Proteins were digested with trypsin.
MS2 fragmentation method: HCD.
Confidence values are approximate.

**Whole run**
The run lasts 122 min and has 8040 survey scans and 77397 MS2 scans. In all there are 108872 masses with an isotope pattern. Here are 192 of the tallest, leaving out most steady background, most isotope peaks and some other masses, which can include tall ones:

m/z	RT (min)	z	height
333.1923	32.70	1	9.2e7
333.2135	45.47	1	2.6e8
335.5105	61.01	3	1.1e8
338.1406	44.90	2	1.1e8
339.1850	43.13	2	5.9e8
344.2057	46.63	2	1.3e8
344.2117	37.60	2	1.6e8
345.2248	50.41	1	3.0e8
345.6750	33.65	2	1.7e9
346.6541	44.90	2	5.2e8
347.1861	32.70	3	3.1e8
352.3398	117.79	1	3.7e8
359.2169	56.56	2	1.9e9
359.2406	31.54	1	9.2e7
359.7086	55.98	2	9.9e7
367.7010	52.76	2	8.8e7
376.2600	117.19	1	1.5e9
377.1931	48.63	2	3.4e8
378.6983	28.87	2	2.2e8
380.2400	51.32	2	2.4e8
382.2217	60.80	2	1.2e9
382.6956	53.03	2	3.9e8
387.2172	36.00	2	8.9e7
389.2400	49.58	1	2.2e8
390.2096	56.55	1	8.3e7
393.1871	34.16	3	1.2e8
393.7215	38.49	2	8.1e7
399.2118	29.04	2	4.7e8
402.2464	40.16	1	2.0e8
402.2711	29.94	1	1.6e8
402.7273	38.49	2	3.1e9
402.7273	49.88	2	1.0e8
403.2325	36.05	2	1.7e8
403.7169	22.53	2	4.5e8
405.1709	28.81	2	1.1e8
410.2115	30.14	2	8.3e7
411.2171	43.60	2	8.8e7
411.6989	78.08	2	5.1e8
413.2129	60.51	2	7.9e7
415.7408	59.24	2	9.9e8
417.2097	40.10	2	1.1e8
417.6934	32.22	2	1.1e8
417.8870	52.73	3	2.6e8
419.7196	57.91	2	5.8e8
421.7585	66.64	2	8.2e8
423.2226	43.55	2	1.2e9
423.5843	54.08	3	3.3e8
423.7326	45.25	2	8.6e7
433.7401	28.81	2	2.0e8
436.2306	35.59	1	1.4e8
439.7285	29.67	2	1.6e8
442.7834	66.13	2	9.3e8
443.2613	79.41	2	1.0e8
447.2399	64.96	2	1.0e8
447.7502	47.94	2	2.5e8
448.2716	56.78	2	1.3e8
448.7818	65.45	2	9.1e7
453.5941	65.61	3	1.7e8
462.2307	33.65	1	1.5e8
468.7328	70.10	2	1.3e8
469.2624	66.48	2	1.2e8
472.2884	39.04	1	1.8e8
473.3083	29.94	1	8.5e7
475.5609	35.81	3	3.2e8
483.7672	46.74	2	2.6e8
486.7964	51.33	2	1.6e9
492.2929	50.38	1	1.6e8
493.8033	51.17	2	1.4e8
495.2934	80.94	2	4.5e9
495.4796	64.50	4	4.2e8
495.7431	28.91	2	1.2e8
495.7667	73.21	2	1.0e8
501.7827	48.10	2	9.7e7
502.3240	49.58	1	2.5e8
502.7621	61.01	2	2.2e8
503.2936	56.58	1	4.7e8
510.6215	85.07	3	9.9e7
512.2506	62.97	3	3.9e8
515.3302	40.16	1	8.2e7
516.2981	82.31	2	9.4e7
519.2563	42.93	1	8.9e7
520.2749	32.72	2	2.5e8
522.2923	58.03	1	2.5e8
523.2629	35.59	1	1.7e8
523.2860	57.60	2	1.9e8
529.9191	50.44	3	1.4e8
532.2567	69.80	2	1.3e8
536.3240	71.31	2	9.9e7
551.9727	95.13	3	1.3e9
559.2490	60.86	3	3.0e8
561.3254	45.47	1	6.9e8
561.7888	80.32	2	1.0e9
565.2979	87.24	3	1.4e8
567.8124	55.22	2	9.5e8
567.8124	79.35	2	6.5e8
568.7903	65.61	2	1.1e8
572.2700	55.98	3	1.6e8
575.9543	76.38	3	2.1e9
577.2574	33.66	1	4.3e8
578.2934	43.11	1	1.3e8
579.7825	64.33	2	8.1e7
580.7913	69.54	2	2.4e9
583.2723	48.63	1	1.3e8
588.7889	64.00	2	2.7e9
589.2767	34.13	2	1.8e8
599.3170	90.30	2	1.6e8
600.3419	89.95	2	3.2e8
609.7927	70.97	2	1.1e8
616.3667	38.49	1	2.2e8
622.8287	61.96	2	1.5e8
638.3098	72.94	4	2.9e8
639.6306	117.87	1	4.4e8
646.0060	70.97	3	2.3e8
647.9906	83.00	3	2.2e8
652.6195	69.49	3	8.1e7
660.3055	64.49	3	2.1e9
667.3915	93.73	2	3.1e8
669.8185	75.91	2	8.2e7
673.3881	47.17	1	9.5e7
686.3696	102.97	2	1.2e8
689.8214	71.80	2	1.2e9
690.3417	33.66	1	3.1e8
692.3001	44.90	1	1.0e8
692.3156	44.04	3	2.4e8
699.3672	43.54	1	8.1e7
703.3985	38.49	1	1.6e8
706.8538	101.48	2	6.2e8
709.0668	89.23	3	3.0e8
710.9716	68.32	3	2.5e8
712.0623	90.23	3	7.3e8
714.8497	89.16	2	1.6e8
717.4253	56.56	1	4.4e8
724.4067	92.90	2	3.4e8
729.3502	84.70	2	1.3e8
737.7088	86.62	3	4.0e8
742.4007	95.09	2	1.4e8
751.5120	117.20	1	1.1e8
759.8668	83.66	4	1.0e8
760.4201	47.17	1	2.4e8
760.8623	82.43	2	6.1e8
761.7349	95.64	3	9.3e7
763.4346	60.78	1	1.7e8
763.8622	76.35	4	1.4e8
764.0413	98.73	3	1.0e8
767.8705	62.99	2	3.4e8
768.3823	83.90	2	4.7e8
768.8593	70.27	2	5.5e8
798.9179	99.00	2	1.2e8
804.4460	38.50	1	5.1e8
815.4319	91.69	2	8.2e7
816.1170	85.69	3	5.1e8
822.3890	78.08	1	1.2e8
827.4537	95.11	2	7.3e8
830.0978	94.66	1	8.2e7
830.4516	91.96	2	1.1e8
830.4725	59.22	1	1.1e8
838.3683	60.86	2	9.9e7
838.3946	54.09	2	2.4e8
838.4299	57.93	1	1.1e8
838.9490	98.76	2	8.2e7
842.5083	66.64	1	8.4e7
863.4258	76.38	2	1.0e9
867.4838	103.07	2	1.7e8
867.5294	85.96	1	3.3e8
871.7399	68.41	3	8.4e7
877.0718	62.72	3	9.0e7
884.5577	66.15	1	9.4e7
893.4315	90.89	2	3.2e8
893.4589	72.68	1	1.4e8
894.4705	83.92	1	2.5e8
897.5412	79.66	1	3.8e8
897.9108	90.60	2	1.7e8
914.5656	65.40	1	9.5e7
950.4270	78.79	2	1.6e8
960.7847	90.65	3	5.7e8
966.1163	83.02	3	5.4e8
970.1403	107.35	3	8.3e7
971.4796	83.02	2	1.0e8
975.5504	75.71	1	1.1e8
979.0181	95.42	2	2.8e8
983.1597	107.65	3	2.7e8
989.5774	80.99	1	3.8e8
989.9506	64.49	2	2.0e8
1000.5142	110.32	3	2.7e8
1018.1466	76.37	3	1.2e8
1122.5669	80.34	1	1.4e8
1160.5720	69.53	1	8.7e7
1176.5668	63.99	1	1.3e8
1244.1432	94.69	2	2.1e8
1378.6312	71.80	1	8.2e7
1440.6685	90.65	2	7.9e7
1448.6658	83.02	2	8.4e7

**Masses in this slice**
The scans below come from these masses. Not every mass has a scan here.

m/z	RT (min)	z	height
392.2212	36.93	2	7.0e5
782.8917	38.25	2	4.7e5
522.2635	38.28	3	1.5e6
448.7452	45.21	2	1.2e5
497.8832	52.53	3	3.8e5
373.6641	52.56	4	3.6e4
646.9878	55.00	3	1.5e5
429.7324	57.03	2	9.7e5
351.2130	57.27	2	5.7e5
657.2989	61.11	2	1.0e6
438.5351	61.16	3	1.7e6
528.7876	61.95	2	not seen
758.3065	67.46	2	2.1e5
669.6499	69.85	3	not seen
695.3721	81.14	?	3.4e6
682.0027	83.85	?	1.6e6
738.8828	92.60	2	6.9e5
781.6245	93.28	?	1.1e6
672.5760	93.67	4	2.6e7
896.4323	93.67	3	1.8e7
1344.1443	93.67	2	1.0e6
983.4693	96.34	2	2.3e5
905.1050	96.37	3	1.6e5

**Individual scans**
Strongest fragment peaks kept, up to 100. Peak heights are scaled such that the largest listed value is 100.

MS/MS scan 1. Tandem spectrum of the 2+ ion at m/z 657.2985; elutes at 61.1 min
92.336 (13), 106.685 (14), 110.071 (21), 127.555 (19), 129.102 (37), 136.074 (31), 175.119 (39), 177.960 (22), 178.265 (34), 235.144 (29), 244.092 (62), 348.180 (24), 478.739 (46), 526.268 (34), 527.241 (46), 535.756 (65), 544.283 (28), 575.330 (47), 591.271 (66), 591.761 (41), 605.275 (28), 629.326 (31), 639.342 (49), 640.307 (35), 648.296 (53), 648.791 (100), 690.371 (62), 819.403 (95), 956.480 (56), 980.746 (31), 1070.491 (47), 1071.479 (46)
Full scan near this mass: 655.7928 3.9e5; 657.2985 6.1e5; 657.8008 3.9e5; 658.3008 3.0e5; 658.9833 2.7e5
Top candidate: DQNHEDC[+71.0371]LLR (0.90)
Fragment ions:
| m/z | ion |
|---|---|
| 110.07 | H immonium |
| 175.12 | y1 |
| 244.09 | b2 |
| 478.74 | y7^2+ |
| 527.24 | y8-NH3^2+ |
| 535.76 | y8^2+ |
| 575.33 | y4 |
| 591.27 | y9-NH3^2+ |
| 648.30 | precursor-H2O^2+ |
| 648.79 | precursor-NH3^2+ |
| 690.37 | y5 |
| 819.40 | y6 |
| 956.48 | y7 |
| 1070.49 | y8 |

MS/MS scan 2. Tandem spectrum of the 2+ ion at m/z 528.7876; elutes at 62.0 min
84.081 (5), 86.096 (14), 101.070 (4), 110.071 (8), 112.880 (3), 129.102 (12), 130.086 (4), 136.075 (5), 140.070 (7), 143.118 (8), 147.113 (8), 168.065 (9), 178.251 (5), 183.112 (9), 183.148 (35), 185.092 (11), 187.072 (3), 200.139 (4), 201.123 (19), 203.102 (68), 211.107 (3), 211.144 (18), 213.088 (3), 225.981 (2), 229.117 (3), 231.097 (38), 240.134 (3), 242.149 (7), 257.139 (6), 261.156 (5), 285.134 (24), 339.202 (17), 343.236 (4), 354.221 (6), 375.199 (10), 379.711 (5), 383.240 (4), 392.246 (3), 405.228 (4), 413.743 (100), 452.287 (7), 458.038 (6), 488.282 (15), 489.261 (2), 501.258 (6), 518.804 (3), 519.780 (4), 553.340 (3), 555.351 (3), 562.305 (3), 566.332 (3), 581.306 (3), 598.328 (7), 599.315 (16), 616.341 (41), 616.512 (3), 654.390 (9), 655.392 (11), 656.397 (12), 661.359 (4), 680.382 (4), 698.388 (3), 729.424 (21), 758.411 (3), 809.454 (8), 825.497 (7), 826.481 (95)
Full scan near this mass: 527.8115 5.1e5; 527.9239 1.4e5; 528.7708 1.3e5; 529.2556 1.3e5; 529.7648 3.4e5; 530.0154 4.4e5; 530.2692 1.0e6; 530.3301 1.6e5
Top candidate: TEPIQLNNK (0.99)
Fragment ions:
| m/z | ion |
|---|---|
| 84.08 | K-NH3 immonium |
| 86.10 | L/I immonium |
| 101.07 | Q immonium |
| 129.10 | y1-H2O |
| 130.09 | y1-NH3 |
| 147.11 | y1 |
| 183.15 | int. PI-CO |
| 203.10 | a2 |
| 211.14 | int. PI |
| 213.09 | b2-H2O |
| 231.10 | b2 |
| 242.15 | int. IQ |
| 261.16 | y2 |
| 339.20 | int. PIQ |
| 375.20 | y3 |
| 405.23 | y7-NH3^2+ |
| 413.74 | y7^2+ |
| 452.29 | int. PIQL |
| 488.28 | y4 |
| 519.78 | precursor-H2O^2+ |
| 566.33 | int. PIQLN |
| 599.32 | y5-NH3 |
| 616.34 | y5 |
| 729.42 | y6 |
| 809.45 | y7-NH3 |
| 826.48 | y7 |

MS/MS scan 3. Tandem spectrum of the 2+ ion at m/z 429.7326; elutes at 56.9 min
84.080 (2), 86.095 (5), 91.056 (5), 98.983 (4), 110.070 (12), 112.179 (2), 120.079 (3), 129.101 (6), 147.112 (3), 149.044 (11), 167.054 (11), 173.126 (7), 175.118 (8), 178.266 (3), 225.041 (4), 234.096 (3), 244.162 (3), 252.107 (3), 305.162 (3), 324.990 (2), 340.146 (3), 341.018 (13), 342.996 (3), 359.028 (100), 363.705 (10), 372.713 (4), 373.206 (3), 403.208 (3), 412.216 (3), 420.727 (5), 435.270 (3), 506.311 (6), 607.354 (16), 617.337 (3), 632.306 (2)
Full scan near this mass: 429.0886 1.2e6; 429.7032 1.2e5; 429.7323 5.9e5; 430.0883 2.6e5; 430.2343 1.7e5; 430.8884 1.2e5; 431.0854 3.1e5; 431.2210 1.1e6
Top candidate: GGHTAIFR (0.99)
Fragment ions:
| m/z | ion |
|---|---|
| 86.10 | L/I immonium |
| 110.07 | H immonium |
| 120.08 | F immonium |
| 175.12 | y1 |
| 234.10 | b3-H2O |
| 252.11 | b3 |
| 305.16 | y2-NH3 |
| 363.71 | y6-H2O^2+ |
| 372.71 | y6^2+ |
| 420.73 | precursor-H2O^2+ |
| 435.27 | y3 |
| 506.31 | y4 |
| 607.35 | y5 |

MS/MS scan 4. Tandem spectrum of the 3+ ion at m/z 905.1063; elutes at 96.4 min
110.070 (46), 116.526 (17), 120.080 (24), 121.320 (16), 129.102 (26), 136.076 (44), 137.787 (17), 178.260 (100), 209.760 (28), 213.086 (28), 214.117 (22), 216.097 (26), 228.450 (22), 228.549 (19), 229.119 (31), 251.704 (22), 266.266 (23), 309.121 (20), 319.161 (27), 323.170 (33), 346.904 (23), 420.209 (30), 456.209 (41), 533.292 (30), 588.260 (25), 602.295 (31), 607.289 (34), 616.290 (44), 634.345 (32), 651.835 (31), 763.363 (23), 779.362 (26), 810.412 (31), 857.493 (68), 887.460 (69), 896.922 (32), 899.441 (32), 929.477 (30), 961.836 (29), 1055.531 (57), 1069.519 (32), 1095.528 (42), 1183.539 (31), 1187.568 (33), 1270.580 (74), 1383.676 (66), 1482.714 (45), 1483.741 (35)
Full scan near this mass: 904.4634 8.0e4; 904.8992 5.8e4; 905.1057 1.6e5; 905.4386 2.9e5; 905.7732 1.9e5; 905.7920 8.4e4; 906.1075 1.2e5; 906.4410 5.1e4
Top candidate: (+26)-EGKDTYVQFHVLSDTGFETLTGDK (0.25)
Fragment ions:
| m/z | ion |
|---|---|
| 110.07 | H immonium |
| 120.08 | F immonium |
| 129.10 | y1-H2O |
| 136.08 | Y immonium |
| 213.09 | b2 |
| 319.16 | y3 |
| 323.17 | b3-H2O |
| 420.21 | y4 |
| 456.21 | b4 |
| 533.29 | y5 |
| 607.29 | b10-H2O^2+ |
| 616.29 | b10^2+ |
| 634.35 | y6 |
| 810.41 | y15^2+ |
| 899.44 | precursor-NH3^3+ |
| 1183.54 | y11 |
| 1270.58 | y12 |
| 1383.68 | y13 |
| 1482.71 | y14 |

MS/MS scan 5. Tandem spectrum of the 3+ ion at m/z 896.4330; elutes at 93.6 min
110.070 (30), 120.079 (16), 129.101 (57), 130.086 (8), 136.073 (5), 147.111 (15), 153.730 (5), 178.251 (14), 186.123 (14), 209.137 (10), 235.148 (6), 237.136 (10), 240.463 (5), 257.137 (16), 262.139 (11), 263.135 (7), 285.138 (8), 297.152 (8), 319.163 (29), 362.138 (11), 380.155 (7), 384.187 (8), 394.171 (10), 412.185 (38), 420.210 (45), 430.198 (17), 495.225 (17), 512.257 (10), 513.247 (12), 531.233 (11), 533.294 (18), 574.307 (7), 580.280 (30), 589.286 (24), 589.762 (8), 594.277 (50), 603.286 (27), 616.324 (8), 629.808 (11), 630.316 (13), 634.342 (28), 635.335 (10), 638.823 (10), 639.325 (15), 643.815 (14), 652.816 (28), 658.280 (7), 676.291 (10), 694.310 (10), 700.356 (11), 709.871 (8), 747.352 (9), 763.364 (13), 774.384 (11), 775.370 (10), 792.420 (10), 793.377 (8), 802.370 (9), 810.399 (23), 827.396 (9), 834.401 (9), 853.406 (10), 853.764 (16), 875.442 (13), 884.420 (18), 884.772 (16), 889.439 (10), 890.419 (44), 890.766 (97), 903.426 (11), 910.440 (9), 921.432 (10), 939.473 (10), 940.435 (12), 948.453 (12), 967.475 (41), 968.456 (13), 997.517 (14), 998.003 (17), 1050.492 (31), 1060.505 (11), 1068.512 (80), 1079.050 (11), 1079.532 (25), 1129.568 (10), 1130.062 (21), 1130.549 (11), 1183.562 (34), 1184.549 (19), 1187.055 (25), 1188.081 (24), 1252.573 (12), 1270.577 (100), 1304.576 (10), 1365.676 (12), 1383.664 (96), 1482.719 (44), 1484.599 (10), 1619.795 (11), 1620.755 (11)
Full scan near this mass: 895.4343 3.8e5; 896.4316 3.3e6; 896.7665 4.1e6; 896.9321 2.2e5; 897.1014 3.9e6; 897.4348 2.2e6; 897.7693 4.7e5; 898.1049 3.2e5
Top candidate: EGKDTYVQFHVLSDTGFETLTGDK (0.99)
Fragment ions:
| m/z | ion |
|---|---|
| 110.07 | H immonium |
| 120.08 | F immonium |
| 129.10 | y1-H2O |
| 130.09 | y1-NH3 |
| 136.07 | Y immonium |
| 147.11 | y1 |
| 186.12 | int. GK |
| 237.14 | int. HV |
| 262.14 | y2 |
| 285.14 | int. FH |
| 297.15 | b3-H2O |
| 319.16 | y3 |
| 412.19 | b4-H2O |
| 420.21 | y4 |
| 430.20 | b4 |
| 531.23 | b5 |
| 533.29 | y5 |
| 594.28 | b10-H2O^2+ |
| 603.29 | b10^2+ |
| 616.32 | y6-H2O |
| 634.34 | y6 |
| 643.82 | b11-H2O^2+ |
| 652.82 | b11^2+ |
| 676.29 | b6-H2O |
| 694.31 | b6 |
| 700.36 | b12-H2O^2+ |
| 775.37 | b7-H2O |
| 793.38 | b7 |
| 810.40 | b14^2+ |
| 889.44 | b16^2+ |
| 890.42 | precursor-H2O^3+ |
| 890.77 | precursor-NH3^3+ |
| 903.43 | b8-H2O |
| 910.44 | y8 |
| 921.43 | b8 |
| 967.48 | y9 |
| 1050.49 | b9-H2O |
| 1068.51 | b9 |
| 1079.05 | y19^2+ |
| 1129.57 | y20^2+ |
| 1130.06 | y20^2+ M+1 |
| 1183.56 | y11 |
| 1187.06 | y21^2+ |
| 1252.57 | y12-H2O |
| 1270.58 | y12 |
| 1365.68 | y13-H2O |
| 1383.66 | y13 |
| 1482.72 | y14 |
| 1619.80 | b14 |

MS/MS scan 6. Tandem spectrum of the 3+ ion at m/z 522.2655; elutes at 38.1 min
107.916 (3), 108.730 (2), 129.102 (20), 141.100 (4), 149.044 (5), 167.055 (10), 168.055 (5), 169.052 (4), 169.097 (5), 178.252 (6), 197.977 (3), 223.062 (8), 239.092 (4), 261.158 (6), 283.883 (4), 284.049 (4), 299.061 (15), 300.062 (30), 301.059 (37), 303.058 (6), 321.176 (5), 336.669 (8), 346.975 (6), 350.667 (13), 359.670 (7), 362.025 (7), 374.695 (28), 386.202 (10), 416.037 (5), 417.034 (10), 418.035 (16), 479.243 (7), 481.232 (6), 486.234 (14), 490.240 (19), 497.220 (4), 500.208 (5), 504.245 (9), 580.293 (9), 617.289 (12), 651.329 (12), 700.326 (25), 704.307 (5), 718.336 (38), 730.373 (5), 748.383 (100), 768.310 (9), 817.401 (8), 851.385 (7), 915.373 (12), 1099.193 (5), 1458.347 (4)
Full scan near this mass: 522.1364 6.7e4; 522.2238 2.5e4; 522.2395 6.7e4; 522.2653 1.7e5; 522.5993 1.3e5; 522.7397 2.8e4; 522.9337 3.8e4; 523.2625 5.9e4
Top candidate: KEGSTNTVPATSASSK (0.90)
Fragment ions:
| m/z | ion |
|---|---|
| 129.10 | y1-H2O |
| 141.10 | int. PA-CO |
| 169.10 | int. PA |
| 321.18 | y3 |
| 350.67 | b7-H2O^2+ |
| 359.67 | b7^2+ |
| 374.70 | y8^2+ |
| 479.24 | y5 |
| 580.29 | y6 |
| 617.29 | b6 |
| 651.33 | y7 |
| 700.33 | b7-H2O |
| 718.34 | b7 |
| 730.37 | y8-H2O |
| 748.38 | y8 |
| 817.40 | b8 |

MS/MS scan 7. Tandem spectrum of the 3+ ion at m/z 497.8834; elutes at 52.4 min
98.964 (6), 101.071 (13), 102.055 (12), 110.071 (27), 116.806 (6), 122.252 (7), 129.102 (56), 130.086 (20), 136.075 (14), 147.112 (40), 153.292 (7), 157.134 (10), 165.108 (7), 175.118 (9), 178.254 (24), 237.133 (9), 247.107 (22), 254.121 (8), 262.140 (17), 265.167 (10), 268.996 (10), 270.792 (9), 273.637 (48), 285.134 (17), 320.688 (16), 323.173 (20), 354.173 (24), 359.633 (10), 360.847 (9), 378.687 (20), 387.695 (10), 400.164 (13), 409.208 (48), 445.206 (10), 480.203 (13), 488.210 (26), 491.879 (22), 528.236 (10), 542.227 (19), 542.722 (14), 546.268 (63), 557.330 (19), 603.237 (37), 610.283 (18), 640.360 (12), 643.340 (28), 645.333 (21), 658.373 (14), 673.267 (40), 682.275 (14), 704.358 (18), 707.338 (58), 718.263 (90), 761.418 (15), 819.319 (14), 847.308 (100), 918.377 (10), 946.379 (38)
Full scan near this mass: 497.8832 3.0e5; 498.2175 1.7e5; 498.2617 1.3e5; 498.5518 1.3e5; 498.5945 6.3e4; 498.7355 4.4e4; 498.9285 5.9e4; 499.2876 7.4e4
Top candidate: SREDDDEVHFDK (0.99)
Fragment ions:
| m/z | ion |
|---|---|
| 102.06 | E immonium |
| 110.07 | H immonium |
| 129.10 | y1-H2O |
| 130.09 | y1-NH3 |
| 147.11 | y1 |
| 237.13 | int. VH |
| 262.14 | y2 |
| 273.64 | y4^2+ |
| 285.13 | int. HF |
| 323.17 | y5^2+ |
| 359.63 | b6^2+ |
| 378.69 | y6-H2O^2+ |
| 387.70 | y6^2+ |
| 400.16 | int. HFD |
| 409.21 | y3 |
| 445.21 | y7^2+ |
| 488.21 | b4 |
| 491.88 | precursor-H2O^3+ |
| 542.23 | b9^2+ |
| 546.27 | y4 |
| 603.24 | b5 |
| 645.33 | y5 |
| 673.27 | b11^2+ |
| 718.26 | b6 |
| 847.31 | b7 |
| 918.38 | a8 |
| 946.38 | b8 |

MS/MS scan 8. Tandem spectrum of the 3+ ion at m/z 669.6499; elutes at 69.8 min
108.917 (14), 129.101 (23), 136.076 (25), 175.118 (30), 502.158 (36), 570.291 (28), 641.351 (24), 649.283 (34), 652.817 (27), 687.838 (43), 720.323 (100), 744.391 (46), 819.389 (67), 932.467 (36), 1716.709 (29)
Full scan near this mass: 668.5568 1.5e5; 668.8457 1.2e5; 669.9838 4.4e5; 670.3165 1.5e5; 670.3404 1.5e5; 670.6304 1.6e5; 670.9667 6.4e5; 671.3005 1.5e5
Top candidate: ENEM(ox)LAQDKLVAETEDR (0.90)
Fragment ions:
| m/z | ion |
|---|---|
| 175.12 | y1 |
| 502.16 | b4-H2O |
| 649.28 | y5 |
| 687.84 | y12^2+ |
| 720.32 | y6 |
| 744.39 | y13^2+ |
| 819.39 | y7 |
| 932.47 | y8 |

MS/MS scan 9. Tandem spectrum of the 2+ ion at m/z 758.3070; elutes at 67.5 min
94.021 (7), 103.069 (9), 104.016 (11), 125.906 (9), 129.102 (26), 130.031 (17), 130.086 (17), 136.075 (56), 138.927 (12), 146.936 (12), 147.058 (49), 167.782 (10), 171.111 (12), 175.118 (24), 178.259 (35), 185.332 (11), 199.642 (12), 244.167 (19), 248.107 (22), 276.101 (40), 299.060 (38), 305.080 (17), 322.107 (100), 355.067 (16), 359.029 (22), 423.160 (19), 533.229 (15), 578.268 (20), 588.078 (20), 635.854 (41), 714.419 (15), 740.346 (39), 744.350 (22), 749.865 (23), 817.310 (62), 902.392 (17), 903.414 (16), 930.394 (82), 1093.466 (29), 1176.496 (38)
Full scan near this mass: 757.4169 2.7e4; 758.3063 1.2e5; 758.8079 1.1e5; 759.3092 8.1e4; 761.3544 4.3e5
Top candidate: ADYESHNLYTC[+71.0371]E (0.65)
Fragment ions:
| m/z | ion |
|---|---|
| 136.08 | Y immonium |
| 322.11 | y2 |
| 423.16 | y3 |
| 817.31 | b7 |
| 930.39 | b8 |
| 1093.47 | b9 |
| 1176.50 | b10-H2O |

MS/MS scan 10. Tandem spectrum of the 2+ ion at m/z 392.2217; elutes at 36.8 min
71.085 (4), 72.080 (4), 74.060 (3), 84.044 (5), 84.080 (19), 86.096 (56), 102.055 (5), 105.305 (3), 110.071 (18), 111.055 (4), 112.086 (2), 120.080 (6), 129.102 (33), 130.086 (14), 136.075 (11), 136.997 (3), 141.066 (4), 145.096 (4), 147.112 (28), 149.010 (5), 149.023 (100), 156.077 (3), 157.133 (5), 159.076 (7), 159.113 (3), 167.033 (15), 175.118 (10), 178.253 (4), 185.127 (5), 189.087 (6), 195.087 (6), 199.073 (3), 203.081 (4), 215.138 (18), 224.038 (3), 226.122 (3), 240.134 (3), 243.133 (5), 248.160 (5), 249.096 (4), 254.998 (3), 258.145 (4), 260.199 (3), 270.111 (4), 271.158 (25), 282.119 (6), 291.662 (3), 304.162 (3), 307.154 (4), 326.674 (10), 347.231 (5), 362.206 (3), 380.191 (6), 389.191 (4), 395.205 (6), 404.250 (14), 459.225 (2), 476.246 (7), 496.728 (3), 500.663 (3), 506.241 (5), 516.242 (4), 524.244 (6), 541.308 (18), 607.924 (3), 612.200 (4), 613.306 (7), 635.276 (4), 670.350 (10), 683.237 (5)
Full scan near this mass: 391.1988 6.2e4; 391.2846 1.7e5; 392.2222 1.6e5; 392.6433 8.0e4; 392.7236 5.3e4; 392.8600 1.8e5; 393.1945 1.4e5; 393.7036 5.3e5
Top candidate: LEHGSLK (0.99)
Fragment ions:
| m/z | ion |
|---|---|
| 84.04 | E-H2O immonium |
| 84.08 | K-NH3 immonium |
| 86.10 | L/I immonium |
| 102.06 | E immonium |
| 110.07 | H immonium |
| 129.10 | y1-H2O |
| 130.09 | y1-NH3 |
| 147.11 | y1 |
| 215.14 | a2 |
| 240.13 | int. GSL-H2O |
| 243.13 | b2 |
| 258.15 | int. GSL |
| 260.20 | y2 |
| 271.16 | y5^2+ |
| 282.12 | int. HGS |
| 326.67 | y6-H2O^2+ |
| 347.23 | y3 |
| 380.19 | b3 |
| 395.21 | int. HGSL |
| 404.25 | y4 |
| 506.24 | b5-H2O |
| 524.24 | b5 |
| 541.31 | y5 |
| 670.35 | y6 |

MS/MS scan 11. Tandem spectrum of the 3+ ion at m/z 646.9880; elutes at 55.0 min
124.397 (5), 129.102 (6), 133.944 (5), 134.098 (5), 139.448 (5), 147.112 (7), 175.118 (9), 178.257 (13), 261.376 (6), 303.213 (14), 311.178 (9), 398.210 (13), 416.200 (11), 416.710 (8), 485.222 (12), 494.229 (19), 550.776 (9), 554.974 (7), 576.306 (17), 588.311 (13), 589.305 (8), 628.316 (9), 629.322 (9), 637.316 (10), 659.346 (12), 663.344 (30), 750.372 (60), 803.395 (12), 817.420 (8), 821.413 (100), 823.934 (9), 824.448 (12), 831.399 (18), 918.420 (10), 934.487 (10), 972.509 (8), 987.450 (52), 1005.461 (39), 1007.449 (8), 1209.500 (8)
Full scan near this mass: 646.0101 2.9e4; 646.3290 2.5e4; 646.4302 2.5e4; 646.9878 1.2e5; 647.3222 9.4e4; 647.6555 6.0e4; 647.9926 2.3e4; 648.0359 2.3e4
Top candidate: RVSGSTAGDSSIASSSSNLR (0.99)
Fragment ions:
| m/z | ion |
|---|---|
| 175.12 | y1 |
| 416.20 | b9^2+ |
| 494.23 | b11-H2O^2+ |
| 550.78 | b12-H2O^2+ |
| 576.31 | y5 |
| 588.31 | b6 |
| 659.35 | b7 |
| 663.34 | y6 |
| 750.37 | y7 |
| 803.40 | y8-H2O |
| 821.41 | y8 |
| 831.40 | b9 |
| 918.42 | b10 |
| 934.49 | y9 |
| 987.45 | b11-H2O |
| 1005.46 | b11 |

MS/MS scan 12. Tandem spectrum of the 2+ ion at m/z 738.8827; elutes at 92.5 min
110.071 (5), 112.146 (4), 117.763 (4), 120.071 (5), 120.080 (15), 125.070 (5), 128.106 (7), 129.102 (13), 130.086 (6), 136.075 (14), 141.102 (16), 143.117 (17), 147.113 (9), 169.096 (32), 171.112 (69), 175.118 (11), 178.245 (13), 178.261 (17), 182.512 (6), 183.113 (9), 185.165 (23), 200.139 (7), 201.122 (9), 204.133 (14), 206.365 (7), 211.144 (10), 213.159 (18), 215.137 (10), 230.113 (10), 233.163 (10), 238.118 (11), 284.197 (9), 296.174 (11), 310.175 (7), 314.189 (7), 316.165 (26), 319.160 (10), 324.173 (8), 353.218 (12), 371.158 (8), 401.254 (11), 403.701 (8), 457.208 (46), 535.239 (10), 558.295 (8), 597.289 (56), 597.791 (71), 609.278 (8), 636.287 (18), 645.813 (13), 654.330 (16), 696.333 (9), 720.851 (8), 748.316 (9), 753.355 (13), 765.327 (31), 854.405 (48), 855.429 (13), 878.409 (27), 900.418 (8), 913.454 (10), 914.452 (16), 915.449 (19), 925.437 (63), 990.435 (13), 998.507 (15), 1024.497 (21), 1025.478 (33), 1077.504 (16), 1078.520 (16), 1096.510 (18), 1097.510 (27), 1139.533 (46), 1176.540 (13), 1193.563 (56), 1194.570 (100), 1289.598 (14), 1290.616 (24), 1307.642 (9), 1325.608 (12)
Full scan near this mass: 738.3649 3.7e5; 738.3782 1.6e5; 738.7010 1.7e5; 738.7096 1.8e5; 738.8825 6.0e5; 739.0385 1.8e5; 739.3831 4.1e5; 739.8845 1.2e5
Top candidate: VALPAFIETSEDGK (0.99)
Fragment ions:
| m/z | ion |
|---|---|
| 120.08 | F immonium |
| 129.10 | y1-H2O |
| 130.09 | y1-NH3 |
| 143.12 | a2 |
| 147.11 | y1 |
| 171.11 | b2 |
| 204.13 | y2 |
| 284.20 | b3 |
| 316.17 | int. PAF |
| 319.16 | y3 |
| 353.22 | int. ALPA |
| 535.24 | y5 |
| 558.30 | int. PAFIE |
| 597.29 | y11^2+ |
| 597.79 | y11^2+ M+1 |
| 636.29 | y6 |
| 765.33 | y7 |
| 878.41 | y8 |
| 1025.48 | y9 |
| 1096.51 | y10 |
| 1176.54 | y11-NH3 |
| 1193.56 | y11 |

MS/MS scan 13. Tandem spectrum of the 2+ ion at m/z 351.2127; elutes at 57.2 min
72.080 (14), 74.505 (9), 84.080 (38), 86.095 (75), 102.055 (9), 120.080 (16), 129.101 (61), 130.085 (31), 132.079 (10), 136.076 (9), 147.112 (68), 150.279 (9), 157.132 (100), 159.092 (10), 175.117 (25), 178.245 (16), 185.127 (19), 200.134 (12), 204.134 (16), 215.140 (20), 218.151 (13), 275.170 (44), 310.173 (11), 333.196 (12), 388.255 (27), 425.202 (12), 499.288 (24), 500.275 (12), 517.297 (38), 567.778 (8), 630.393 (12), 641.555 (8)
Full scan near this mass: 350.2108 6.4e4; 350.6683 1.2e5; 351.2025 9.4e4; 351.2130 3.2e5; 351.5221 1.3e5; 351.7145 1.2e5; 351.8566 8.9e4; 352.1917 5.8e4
Top candidate: ALEIGAK (0.98)
Fragment ions:
| m/z | ion |
|---|---|
| 84.08 | K-NH3 immonium |
| 86.10 | L/I immonium |
| 102.06 | E immonium |
| 129.10 | y1-H2O |
| 130.09 | y1-NH3 |
| 147.11 | y1 |
| 157.13 | a2 |
| 185.13 | b2 |
| 218.15 | y2 |
| 275.17 | y3 |
| 388.26 | y4 |
| 499.29 | y5-H2O |
| 500.28 | y5-NH3 |
| 517.30 | y5 |
| 630.39 | y6 |

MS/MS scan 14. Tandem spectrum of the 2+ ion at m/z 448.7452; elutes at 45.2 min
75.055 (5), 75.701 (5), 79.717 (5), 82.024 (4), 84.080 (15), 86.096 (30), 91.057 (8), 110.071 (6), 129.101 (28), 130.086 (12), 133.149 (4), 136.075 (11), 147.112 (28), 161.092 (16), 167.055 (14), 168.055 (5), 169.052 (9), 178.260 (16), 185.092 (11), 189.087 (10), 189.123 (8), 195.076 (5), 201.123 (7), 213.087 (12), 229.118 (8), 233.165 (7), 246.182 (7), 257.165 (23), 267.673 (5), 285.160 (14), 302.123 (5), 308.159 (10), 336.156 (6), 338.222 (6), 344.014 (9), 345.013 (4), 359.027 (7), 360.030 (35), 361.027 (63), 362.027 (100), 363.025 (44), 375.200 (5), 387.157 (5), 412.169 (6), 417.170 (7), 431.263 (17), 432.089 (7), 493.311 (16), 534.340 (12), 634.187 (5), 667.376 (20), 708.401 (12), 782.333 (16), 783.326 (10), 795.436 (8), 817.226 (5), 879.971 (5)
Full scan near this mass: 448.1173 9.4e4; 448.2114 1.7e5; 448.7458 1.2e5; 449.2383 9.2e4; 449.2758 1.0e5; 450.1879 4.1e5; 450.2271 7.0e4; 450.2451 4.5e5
Top candidate: not identified

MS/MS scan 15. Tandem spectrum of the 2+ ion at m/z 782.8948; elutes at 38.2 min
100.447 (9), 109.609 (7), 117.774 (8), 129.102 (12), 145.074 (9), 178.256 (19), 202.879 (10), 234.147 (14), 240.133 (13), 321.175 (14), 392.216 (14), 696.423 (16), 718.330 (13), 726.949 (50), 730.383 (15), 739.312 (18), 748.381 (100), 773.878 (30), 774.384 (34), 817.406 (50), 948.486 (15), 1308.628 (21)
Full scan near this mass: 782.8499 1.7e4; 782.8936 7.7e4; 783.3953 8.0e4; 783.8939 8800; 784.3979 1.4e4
The same neutral mass as scan 6, in a different charge state and at about the same time. The peaks in common include that scan's b7, b8, y3 and y8.
Top candidate: KEGSTNTVPATSASSK (0.90)
Fragment ions:
| m/z | ion |
|---|---|
| 129.10 | y1-H2O |
| 234.15 | y2 |
| 240.13 | b2-H2O |
| 321.18 | y3 |
| 392.22 | y4 |
| 718.33 | b7 |
| 730.38 | y8-H2O |
| 748.38 | y8 |
| 773.88 | precursor-H2O^2+ |
| 774.38 | precursor-NH3^2+ |
| 817.41 | b8 |
| 948.49 | y10 |

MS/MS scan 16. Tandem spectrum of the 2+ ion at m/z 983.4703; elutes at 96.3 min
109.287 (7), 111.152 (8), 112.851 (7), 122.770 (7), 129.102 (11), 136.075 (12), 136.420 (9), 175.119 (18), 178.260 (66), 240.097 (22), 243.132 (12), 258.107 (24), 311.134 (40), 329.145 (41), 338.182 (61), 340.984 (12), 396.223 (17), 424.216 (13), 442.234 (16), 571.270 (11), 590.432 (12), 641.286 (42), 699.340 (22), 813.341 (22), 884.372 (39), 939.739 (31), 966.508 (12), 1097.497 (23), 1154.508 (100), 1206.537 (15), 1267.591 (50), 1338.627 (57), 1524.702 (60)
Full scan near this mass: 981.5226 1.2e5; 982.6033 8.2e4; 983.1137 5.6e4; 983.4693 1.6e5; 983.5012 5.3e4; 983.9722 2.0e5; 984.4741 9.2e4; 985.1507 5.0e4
Top candidate: EQAIWALGNVAGDSTDYR (0.99)
Fragment ions:
| m/z | ion |
|---|---|
| 136.08 | Y immonium |
| 175.12 | y1 |
| 240.10 | b2-H2O |
| 258.11 | b2 |
| 311.13 | b3-H2O |
| 329.15 | b3 |
| 338.18 | y2 |
| 424.22 | b4-H2O |
| 442.23 | b4 |
| 641.29 | y5 |
| 699.34 | b6 |
| 813.34 | y7 |
| 884.37 | y8 |
| 1097.50 | y10 |
| 1154.51 | y11 |
| 1267.59 | y12 |
| 1338.63 | y13 |
| 1524.70 | y14 |

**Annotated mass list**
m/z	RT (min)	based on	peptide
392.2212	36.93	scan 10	LEHGSLK
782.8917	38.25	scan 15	KEGSTNTVPATSASSK
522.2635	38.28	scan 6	KEGSTNTVPATSASSK
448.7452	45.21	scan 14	unlabelled
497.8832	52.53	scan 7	SREDDDEVHFDK
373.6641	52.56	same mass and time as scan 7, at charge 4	SREDDDEVHFDK
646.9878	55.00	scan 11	RVSGSTAGDSSIASSSSNLR
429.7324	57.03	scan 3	GGHTAIFR
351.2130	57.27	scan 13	ALEIGAK
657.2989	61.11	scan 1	DQNHEDC[+71.0371]LLR
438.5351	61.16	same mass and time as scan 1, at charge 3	DQNHEDC[+71.0371]LLR
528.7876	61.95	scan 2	TEPIQLNNK
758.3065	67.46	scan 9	ADYESHNLYTC[+71.0371]E (uncertain)
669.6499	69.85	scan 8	ENEM(ox)LAQDKLVAETEDR
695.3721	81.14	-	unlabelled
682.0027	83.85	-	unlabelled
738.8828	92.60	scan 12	VALPAFIETSEDGK
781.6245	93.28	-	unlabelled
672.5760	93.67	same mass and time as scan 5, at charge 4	EGKDTYVQFHVLSDTGFETLTGDK
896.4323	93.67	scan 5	EGKDTYVQFHVLSDTGFETLTGDK
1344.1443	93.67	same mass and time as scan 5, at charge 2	EGKDTYVQFHVLSDTGFETLTGDK
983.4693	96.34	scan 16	EQAIWALGNVAGDSTDYR
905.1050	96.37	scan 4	(+26)-EGKDTYVQFHVLSDTGFETLTGDK (only a guess)